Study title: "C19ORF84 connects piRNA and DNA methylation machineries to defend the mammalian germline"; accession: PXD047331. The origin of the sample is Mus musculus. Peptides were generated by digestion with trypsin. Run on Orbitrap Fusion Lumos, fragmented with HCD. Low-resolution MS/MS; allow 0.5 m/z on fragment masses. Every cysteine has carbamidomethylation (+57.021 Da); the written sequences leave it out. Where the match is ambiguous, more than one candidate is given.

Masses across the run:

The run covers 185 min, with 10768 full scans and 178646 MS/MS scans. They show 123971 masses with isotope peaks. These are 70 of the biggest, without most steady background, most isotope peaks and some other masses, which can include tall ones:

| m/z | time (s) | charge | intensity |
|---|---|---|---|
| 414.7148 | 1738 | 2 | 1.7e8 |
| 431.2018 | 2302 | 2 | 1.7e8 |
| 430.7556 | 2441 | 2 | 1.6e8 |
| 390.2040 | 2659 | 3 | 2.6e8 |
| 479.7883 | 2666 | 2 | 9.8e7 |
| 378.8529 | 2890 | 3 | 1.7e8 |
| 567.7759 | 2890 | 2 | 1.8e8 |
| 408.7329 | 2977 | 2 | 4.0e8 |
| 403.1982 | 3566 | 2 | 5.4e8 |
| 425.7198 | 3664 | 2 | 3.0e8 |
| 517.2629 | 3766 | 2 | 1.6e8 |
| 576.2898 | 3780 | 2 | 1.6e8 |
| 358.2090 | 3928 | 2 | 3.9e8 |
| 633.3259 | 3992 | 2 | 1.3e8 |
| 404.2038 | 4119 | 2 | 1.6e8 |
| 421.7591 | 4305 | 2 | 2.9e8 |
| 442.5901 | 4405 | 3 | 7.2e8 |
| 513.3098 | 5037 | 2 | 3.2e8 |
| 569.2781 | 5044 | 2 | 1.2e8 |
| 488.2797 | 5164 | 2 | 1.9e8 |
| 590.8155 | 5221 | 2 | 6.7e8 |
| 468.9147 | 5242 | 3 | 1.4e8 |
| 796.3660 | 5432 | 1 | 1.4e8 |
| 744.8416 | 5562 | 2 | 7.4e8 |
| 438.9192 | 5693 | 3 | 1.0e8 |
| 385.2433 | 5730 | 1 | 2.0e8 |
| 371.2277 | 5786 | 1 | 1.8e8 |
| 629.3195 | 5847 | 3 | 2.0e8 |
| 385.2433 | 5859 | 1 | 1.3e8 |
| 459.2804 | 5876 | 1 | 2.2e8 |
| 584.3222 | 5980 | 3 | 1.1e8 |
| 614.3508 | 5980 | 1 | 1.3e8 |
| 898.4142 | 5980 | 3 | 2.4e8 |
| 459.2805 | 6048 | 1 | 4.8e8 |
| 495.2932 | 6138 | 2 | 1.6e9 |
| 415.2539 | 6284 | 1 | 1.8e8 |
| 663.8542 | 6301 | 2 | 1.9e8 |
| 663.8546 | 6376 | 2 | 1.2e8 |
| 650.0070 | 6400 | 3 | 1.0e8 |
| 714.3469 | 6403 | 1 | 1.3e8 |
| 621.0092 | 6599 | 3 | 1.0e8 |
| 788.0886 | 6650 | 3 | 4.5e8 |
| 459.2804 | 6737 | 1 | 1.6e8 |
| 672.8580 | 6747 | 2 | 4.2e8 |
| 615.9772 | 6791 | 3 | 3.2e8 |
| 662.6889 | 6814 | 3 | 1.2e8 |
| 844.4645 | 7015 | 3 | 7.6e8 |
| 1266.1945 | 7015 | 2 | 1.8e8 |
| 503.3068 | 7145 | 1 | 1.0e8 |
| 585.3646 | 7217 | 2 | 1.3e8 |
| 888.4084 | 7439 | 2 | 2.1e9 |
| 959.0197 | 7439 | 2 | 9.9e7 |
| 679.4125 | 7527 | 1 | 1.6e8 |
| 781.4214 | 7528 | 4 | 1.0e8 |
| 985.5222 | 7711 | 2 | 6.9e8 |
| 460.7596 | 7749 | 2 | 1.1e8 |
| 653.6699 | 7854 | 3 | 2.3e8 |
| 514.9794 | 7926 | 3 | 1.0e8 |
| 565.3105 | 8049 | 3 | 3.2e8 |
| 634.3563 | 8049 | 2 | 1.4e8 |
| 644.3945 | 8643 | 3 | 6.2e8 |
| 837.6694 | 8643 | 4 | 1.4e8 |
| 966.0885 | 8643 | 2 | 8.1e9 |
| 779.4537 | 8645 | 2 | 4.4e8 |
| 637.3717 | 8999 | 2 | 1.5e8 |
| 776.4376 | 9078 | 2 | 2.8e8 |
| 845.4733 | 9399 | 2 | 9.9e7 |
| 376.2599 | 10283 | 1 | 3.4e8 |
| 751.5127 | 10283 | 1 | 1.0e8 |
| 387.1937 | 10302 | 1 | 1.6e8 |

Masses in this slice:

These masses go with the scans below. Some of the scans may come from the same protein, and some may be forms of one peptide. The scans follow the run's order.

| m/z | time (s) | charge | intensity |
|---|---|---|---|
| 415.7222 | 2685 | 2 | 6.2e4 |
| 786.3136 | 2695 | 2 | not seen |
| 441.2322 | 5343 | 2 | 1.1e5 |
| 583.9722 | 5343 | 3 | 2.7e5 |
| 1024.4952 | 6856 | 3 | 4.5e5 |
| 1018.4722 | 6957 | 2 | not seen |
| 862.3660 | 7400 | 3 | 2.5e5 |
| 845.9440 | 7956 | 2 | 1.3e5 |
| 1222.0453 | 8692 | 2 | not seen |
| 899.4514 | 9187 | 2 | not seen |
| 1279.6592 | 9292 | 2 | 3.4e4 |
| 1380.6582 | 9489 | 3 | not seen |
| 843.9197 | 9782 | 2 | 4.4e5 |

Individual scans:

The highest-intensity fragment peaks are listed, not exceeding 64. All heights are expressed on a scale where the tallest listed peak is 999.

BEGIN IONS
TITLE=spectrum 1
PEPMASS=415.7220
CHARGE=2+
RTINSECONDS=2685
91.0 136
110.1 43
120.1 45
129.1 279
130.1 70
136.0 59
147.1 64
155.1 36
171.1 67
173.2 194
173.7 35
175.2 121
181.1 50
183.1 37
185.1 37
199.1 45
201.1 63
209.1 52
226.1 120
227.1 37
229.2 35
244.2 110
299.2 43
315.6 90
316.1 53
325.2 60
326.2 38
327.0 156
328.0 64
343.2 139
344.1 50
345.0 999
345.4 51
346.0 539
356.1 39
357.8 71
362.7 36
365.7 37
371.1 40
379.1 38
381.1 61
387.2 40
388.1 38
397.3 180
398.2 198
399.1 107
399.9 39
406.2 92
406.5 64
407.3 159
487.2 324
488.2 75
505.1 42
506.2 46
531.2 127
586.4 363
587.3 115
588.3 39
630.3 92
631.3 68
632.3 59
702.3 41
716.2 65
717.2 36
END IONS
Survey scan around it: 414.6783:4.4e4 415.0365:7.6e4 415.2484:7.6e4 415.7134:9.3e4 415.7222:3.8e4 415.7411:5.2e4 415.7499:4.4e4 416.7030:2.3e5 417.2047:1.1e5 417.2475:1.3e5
Assigned peaks: 173.2 (a2) | 175.2 (y1) | 183.1 (b2-H2O) | 201.1 (b2) | 229.2 (y2-NH3) | 315.6 (y6++) | 325.2 (y3-H2O) | 343.2 (y3) | 387.2 (b4) | 531.2 (y5) | 630.3 (y6)
Best candidate: EAVSTPAR, probability 0.90
Protein: Coiled-coil domain-containing protein 50 (Ccdc50, Q810U5)

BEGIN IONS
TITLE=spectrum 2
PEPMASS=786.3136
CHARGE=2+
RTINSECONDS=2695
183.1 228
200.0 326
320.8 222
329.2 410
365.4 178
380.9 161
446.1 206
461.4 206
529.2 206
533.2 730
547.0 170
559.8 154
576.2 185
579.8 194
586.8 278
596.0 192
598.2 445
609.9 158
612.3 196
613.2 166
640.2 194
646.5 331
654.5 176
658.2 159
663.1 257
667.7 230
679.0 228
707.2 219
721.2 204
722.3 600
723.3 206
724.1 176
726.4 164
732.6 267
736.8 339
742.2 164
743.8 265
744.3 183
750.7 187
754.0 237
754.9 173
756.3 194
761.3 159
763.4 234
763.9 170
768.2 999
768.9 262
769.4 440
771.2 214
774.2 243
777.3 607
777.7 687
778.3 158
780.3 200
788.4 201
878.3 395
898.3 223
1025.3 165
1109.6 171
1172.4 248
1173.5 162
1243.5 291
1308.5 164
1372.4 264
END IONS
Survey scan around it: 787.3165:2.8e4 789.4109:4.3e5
Assigned peaks: 183.1 (b2-NH3) | 200.0 (b2) | 329.2 (b3) | 529.2 (b5-H2O) | 533.2 (y5) | 547.0 (b5) | 586.8 (y10++) | 750.7 (y13++) | 763.4 (y7) | 777.7 (p-H2O++) | 878.3 (y8) | 1025.3 (y9) | 1172.4 (y10) | 1173.5 (y10 13C) | 1243.5 (y11) | 1372.4 (y12)
Best candidate: AQEAM[Oxidation]M[Oxidation]DETPDSSK, probability 0.99
Protein: Lysine-specific demethylase 5A (Kdm5a, Q3UXZ9)

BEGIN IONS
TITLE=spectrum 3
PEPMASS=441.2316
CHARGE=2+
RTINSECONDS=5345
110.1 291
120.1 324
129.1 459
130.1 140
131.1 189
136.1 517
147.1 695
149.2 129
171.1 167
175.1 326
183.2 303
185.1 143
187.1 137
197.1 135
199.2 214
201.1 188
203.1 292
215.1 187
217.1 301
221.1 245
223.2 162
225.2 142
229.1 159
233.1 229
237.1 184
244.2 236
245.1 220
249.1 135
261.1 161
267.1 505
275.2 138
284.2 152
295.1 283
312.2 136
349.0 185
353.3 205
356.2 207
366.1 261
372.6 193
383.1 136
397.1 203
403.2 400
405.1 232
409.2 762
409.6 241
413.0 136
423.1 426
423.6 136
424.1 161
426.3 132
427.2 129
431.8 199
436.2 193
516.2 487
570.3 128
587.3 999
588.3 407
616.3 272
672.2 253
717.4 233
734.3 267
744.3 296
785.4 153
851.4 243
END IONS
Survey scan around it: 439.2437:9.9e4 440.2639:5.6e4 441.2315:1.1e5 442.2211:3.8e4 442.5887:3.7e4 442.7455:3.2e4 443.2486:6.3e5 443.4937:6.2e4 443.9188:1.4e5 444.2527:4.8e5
Assigned peaks: 120.1 (imm. F) | 175.1 (y1) | 267.1 (a2) | 295.1 (b2) | 366.1 (b3) | 403.2 (y3) | 516.2 (y4) | 570.3 (y5-NH3) | 587.3 (y5) | 588.3 (y5 13C) | 717.4 (y6-NH3) | 734.3 (y6)
Best candidate: M[Oxidation]FAILDR, probability 0.98
Protein: Exocyst complex component 3 (Exoc3, Q6KAR6)

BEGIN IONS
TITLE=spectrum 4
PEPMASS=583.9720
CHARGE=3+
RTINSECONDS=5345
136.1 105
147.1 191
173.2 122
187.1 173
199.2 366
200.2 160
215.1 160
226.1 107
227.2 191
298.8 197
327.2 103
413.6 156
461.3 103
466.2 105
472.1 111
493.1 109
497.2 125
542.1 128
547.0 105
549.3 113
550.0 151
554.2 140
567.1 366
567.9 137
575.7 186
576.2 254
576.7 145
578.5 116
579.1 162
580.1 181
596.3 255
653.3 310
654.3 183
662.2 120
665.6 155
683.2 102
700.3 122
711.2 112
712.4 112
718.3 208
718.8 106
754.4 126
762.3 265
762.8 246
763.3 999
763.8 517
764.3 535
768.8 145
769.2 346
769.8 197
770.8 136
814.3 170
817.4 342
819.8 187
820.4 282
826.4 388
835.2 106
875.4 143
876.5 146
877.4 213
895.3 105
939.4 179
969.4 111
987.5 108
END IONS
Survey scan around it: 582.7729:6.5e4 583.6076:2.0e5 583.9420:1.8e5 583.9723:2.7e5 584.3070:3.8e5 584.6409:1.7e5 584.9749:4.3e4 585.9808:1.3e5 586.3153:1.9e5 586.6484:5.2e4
Assigned peaks: -
Best candidate: unknown

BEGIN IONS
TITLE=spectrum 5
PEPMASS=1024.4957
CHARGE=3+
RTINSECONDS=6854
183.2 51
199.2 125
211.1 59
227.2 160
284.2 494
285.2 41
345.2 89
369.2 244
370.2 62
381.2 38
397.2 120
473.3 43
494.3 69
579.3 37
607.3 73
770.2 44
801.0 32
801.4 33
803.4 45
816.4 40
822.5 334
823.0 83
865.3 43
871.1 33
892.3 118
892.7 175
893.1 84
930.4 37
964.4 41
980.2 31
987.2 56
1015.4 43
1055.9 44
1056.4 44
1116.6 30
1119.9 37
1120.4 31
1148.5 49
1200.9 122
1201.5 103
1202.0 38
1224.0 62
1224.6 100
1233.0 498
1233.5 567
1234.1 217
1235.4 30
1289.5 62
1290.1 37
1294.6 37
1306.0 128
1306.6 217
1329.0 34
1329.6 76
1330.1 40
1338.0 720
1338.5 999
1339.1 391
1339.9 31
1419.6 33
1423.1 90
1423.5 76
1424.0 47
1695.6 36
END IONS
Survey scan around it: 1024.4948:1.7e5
Assigned peaks: 199.2 (a2) | 227.2 (b2) | 284.2 (b3) | 345.2 (y3) | 369.2 (a4) | 397.2 (b4) | 473.3 (y4) | 494.3 (b5) | 607.3 (b6) | 822.5 (y22+++) | 892.7 (y24+++) | 1055.9 (y19++) | 1116.6 (b11-NH3) | 1119.9 (y20++) | 1148.5 (y10-NH3) | 1224.0 (y22-H2O++) | 1233.5 (y22++) | 1289.5 (y23++) | 1294.6 (y11) | 1338.5 (y24++) | 1423.1 (y26++) | 1695.6 (y15)
Best candidate: LLGLPLPEQGDQDGSQEEEM[Oxidation]SSLEKPTK, probability 0.90
Protein: Nucleolar protein 12 (Nol12, Q8BG17)

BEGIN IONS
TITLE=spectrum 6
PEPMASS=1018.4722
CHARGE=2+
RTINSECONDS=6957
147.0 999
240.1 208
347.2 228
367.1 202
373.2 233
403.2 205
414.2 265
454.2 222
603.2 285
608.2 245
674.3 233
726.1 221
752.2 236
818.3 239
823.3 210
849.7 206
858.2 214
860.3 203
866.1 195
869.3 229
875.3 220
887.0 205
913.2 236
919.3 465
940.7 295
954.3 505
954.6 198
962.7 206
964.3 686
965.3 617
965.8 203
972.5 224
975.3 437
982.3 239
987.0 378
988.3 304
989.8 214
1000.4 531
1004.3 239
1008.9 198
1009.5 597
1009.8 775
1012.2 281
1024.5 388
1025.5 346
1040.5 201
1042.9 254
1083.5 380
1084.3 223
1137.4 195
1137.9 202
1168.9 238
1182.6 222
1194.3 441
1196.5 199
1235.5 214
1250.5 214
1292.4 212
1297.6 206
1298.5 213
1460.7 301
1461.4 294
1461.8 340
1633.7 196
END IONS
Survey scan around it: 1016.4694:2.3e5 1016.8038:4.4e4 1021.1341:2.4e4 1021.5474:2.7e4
Assigned peaks: 403.2 (b4) | 913.2 (y7) | 1008.9 (p-H2O++) | 1009.8 (p-NH3++) | 1012.2 (y8) | 1083.5 (y9) | 1084.3 (y9 13C) | 1182.6 (y10) | 1297.6 (y11) | 1460.7 (y12)
Best candidate: GQGCTAYDVAVNSNFYLR via the M+1 peak, probability 0.85
Protein: PIH1 domain-containing protein 1 (Pih1d1, Q9CQJ2)

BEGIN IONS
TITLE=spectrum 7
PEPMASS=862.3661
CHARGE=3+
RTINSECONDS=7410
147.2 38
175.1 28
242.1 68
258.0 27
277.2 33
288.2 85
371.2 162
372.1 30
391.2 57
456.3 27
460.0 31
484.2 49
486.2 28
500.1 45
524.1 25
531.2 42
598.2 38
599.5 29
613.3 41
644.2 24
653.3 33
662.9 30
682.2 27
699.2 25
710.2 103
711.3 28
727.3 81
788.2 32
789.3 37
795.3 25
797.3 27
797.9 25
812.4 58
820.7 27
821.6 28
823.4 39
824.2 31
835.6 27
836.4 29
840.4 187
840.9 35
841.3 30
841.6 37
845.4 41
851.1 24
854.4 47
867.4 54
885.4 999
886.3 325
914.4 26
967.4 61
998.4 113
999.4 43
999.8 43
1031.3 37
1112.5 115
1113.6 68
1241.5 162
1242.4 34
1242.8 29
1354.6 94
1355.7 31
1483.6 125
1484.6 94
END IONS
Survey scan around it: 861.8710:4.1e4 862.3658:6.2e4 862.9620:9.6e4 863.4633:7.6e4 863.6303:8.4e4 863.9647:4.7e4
Assigned peaks: 147.2 (y1) | 277.2 (y2-NH3) | 288.2 (y5-H2O++) | 371.2 (y11-H2O+++) | 391.2 (y3) | 524.1 (b4) | 653.3 (b5) | 1112.5 (y11-NH3) | 1113.6 (y11-NH3 13C) | 1241.5 (y12-NH3) | 1242.4 (y12-NH3 13C)
Best candidate: CSFEETVDVLM[Oxidation]EAAAHGESDPM[Oxidation]K, probability 0.60
Protein: DNA-directed RNA polymerase II subunit RPB1 (Polr2a, P08775), if the peptide is right

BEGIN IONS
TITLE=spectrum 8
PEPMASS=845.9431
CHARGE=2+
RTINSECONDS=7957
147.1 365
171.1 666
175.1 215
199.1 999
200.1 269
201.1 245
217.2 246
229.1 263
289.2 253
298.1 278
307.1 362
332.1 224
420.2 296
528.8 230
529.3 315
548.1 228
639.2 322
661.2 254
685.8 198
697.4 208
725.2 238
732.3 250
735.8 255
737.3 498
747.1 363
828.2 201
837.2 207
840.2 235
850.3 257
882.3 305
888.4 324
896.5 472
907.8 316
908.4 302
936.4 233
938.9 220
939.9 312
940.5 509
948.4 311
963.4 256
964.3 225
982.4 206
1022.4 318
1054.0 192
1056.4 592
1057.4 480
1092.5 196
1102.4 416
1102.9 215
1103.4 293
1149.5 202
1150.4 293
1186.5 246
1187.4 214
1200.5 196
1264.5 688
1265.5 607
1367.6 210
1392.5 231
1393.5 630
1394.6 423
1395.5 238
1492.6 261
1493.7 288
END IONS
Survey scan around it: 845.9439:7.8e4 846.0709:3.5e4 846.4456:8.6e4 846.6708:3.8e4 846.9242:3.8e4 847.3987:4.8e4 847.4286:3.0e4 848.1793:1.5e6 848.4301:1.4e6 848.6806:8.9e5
Assigned peaks: 147.1 (y1) | 171.1 (a2) | 199.1 (b2) | 289.2 (y2-H2O) | 298.1 (b3) | 307.1 (y2) | 420.2 (y3) | 697.4 (y12++) | 737.3 (y6) | 747.1 (y13++) | 837.2 (p-H2O++) | 850.3 (y7) | 936.4 (b9-H2O) | 963.4 (y8) | 1092.5 (y9) | 1149.5 (y10) | 1264.5 (y11) | 1265.5 (y11 13C) | 1393.5 (y12) | 1394.6 (y12 13C) | 1492.6 (y13) | 1493.7 (y13 13C)
Best candidate: VVVEN[Deamidated]GELIM[Oxidation]GILCK, probability 0.95
Protein: DNA-directed RNA polymerase II subunit RPB1 (Polr2a, P08775)

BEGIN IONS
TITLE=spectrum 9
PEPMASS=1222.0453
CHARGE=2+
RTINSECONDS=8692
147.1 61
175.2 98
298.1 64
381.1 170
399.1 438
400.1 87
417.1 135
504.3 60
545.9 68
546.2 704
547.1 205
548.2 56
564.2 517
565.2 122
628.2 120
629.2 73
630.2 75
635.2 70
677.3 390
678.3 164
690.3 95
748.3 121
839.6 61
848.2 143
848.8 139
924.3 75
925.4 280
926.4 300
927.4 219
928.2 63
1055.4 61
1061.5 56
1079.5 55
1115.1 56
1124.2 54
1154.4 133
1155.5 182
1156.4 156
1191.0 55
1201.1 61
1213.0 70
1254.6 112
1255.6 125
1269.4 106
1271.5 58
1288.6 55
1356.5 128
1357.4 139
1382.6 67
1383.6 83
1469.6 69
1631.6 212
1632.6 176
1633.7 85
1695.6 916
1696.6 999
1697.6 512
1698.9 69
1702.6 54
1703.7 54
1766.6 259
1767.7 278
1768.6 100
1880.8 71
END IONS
Assigned peaks: 175.2 (y1) | 298.1 (b3-H2O) | 399.1 (b4-H2O) | 400.1 (b4-H2O 13C) | 417.1 (b4) | 504.3 (y4) | 546.2 (b5-H2O) | 547.1 (b5-H2O 13C) | 564.2 (b5) | 565.2 (b5 13C) | 635.2 (y11++) | 677.3 (b6) | 678.3 (b6 13C) | 690.3 (y6) | 748.3 (b7) | 848.2 (y15++) | 924.3 (y8) | 1055.4 (y19-H2O++) | 1154.4 (y10) | 1213.0 (p-H2O++) | 1269.4 (y11) | 1271.5 (b12-H2O) | 1356.5 (y12) | 1469.6 (y13) | 1695.6 (y15) | 1696.6 (y15 13C) | 1766.6 (y16) | 1767.7 (y16 13C)
Best candidate: [Acetyl]-ADSTFLAPELSDTESM[Oxidation]GEETVR, probability 0.99
Protein: PIH1 domain-containing protein 1 (Pih1d1, Q9CQJ2)

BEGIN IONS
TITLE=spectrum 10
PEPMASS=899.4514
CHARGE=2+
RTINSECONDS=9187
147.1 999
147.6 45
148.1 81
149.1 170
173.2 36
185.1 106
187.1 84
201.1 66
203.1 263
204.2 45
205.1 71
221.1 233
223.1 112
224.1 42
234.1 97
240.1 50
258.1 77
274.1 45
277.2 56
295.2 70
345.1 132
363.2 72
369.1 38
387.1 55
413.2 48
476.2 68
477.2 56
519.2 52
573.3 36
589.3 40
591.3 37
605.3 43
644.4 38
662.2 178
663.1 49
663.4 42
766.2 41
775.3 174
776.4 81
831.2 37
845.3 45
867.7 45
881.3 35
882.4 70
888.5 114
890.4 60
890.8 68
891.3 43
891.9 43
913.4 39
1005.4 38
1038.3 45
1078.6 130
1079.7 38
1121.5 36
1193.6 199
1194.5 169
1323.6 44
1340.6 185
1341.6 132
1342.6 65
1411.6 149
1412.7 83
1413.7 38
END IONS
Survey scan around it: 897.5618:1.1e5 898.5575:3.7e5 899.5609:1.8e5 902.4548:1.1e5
Assigned peaks: 147.1 (y1) | 173.2 (a2) | 201.1 (b2) | 234.1 (y2) | 240.1 (b3-H2O) | 258.1 (b3) | 345.1 (y3-H2O) | 363.2 (y3) | 369.1 (b4-H2O) | 387.1 (b4) | 476.2 (y4) | 644.4 (y6-H2O) | 662.2 (y6) | 663.1 (y6 13C) | 775.3 (y7) | 776.4 (y7 13C) | 882.4 (a8) | 888.5 (y8) | 890.4 (p-H2O++) | 1005.4 (b9-H2O) | 1078.6 (y9) | 1079.7 (y9 13C) | 1193.6 (y10 or b11) | 1323.6 (y11-NH3) | 1340.6 (y11) | 1341.6 (y11 13C) | 1411.6 (y12) | 1412.7 (y12 13C)
Best candidate: LSGEAFDW[Trp->Kynurenin]LLGEIESK, probability 0.90
Protein: DNA-directed RNA polymerase II subunit RPB1 (Polr2a, P08775)

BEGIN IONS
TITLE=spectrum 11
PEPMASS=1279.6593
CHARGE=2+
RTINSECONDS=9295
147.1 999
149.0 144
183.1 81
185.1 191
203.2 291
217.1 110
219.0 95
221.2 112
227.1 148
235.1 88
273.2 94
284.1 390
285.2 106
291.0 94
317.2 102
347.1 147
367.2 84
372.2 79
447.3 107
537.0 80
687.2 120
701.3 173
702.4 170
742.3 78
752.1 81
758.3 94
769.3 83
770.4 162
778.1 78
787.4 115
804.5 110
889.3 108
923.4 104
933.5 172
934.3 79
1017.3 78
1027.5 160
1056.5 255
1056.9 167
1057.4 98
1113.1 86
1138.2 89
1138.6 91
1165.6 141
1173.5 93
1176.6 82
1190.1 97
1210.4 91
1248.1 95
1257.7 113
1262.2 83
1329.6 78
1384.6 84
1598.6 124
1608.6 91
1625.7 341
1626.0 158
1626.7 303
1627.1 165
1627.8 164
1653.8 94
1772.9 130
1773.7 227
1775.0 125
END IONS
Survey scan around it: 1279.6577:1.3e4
Assigned peaks: 147.1 (y1) | 185.1 (b2) | 217.1 (y2-NH3) | 284.1 (b3) | 347.1 (y3) | 447.3 (b4) | 701.3 (y6) | 758.3 (a7) | 804.5 (y14-H2O++) | 889.3 (y8) | 933.5 (b8) | 934.3 (b8 13C) | 1056.5 (y18++) | 1138.2 (y19++) | 1165.6 (y10) | 1625.7 (y14) | 1772.9 (y15)
Best candidate: ALVYPEIFPAEYLYSTPEQLSK, probability 0.90
Protein: tRNA-queuosine alpha-mannosyltransferase (Gtdc1, Q8BW56)

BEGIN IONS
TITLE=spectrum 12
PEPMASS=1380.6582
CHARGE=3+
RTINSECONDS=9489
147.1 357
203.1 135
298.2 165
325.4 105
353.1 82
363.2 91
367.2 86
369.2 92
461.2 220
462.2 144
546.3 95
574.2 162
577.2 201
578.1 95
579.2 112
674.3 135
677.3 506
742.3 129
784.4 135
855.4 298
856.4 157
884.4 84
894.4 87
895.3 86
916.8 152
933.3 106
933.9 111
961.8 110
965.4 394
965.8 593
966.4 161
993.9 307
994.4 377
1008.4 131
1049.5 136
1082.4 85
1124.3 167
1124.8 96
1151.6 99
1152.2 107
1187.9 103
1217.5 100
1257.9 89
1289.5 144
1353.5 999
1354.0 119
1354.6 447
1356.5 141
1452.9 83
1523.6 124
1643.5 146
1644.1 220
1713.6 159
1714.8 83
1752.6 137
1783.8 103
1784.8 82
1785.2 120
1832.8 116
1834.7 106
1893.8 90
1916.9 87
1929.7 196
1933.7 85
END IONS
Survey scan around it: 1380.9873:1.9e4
Assigned peaks: 147.1 (y1) | 298.2 (b3) | 363.2 (y3) | 461.2 (b4) | 546.3 (a5) | 574.2 (b5) | 677.3 (y13++) | 784.4 (b7) | 855.4 (b8) | 856.4 (b8 13C) | 916.8 (y18++) | 965.8 (y19++) | 994.4 (y20++) | 1082.4 (y10) | 1124.3 (y22++) | 1353.5 (y13) | 1523.6 (y15) | 1643.5 (y31++) | 1783.8 (y34++) | 1832.8 (y18) | 1893.8 (b17) | 1929.7 (y19)
Best candidate: ALLYLPIAPEVEDPEENPYGPPPDAVPSSLM[Oxidation]DEGASSEK, probability 0.90
Protein: Retinoblastoma-binding protein 5 (Rbbp5, Q8BX09)

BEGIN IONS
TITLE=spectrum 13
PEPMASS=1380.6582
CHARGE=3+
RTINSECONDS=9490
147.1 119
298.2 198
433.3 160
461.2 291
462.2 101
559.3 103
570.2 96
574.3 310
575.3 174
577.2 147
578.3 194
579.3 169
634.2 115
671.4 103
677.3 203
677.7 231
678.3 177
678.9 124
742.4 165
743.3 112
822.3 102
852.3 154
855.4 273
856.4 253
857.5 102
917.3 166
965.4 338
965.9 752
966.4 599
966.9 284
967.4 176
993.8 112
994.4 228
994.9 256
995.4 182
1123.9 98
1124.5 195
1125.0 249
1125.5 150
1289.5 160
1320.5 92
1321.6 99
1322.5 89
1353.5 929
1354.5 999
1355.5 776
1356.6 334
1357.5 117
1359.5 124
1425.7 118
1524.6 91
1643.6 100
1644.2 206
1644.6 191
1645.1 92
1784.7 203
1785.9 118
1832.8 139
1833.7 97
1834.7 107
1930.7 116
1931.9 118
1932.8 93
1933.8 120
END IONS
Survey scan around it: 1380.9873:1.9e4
The same precursor as scan 12 and at about the same time. The peaks in common include that scan's y1, y13, y13++, y18, y19++, y20++, y22++ and y31++.
Assigned peaks: 147.1 (y1) | 298.2 (b3) | 433.3 (a4) | 461.2 (b4) | 462.2 (b4 13C) | 574.3 (b5) | 578.3 (y6) | 671.4 (b6) | 677.3 (y13++) | 822.3 (y8) | 855.4 (b8) | 965.9 (y19++) | 994.4 (y20++) | 1123.9 (y22++) | 1353.5 (y13) | 1643.6 (y31++) | 1832.8 (y18) | 1833.7 (y18 13C)
Best candidate: ALLYLPIAPEVEDPEENPYGPPPDAVPSSLM[Oxidation]DEGASSEK, probability 0.90
Protein: Retinoblastoma-binding protein 5 (Rbbp5, Q8BX09)

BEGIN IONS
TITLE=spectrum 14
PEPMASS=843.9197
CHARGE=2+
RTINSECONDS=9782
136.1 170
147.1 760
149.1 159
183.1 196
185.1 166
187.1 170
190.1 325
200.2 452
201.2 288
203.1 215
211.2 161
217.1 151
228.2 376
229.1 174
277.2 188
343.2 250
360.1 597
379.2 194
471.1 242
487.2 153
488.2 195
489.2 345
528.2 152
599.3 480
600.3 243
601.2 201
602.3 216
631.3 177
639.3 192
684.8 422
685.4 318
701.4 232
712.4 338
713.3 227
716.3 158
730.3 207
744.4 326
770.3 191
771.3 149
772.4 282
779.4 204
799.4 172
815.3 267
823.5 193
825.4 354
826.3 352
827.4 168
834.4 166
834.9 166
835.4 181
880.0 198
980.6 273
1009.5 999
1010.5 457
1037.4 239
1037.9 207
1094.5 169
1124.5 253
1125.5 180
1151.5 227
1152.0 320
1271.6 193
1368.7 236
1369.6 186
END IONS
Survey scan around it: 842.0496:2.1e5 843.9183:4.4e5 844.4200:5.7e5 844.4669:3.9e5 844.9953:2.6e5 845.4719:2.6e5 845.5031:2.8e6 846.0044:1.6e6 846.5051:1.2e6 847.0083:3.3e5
Assigned peaks: 147.1 (y1) | 190.1 (b1) | 599.3 (y5) | 600.3 (y5 13C) | 684.8 (y12++) | 712.4 (y6) | 834.9 (p-H2O++) | 1009.5 (y9) | 1010.5 (y9 13C) | 1124.5 (y10) | 1125.5 (y10 13C) | 1271.6 (y11) | 1368.7 (y12) | 1369.6 (y12 13C)
Best candidate: [Acetyl]-M[Oxidation]EPFDPAELPELLK, probability 0.99
Protein: DNA primase small subunit (Prim1, P20664)

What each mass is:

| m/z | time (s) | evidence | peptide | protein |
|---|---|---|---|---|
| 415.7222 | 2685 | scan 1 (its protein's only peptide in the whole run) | EAVSTPAR | Ccdc50 (rests on one peptide) |
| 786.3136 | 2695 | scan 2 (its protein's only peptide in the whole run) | AQEAM[Oxidation]M[Oxidation]DETPDSSK | Kdm5a (rests on one peptide) |
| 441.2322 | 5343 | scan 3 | M[Oxidation]FAILDR | Exoc3 |
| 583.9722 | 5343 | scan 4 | not assigned | - |
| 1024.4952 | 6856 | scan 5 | LLGLPLPEQGDQDGSQEEEM[Oxidation]SSLEKPTK | Nol12 |
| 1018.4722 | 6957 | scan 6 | GQGCTAYDVAVNSNFYLR via the M+1 peak | Pih1d1 |
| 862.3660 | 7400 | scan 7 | CSFEETVDVLM[Oxidation]EAAAHGESDPM[Oxidation]K (uncertain) | Polr2a, if the peptide is right |
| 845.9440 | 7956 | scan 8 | VVVEN[Deamidated]GELIM[Oxidation]GILCK | Polr2a |
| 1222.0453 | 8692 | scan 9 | [Acetyl]-ADSTFLAPELSDTESM[Oxidation]GEETVR | Pih1d1 |
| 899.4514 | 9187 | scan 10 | LSGEAFDW[Trp->Kynurenin]LLGEIESK | Polr2a |
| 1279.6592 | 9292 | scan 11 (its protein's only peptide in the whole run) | ALVYPEIFPAEYLYSTPEQLSK | Gtdc1 (rests on one peptide) |
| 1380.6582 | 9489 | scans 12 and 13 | ALLYLPIAPEVEDPEENPYGPPPDAVPSSLM[Oxidation]DEGASSEK | Rbbp5 |
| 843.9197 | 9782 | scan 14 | [Acetyl]-M[Oxidation]EPFDPAELPELLK | Prim1 |

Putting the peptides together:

- Scans 6 and 9: 2 peptides of PIH1 domain-containing protein 1 (Pih1d1, Q9CQJ2). These scans cover residues 2-23 and 114-131 of its 290 residues.
- Scans 8 and 10: 2 peptides of DNA-directed RNA polymerase II subunit RPB1 (Polr2a, P08775). These scans cover residues 628-642 and 1060-1075 of its 1970 residues. Scan 7 may belong here too.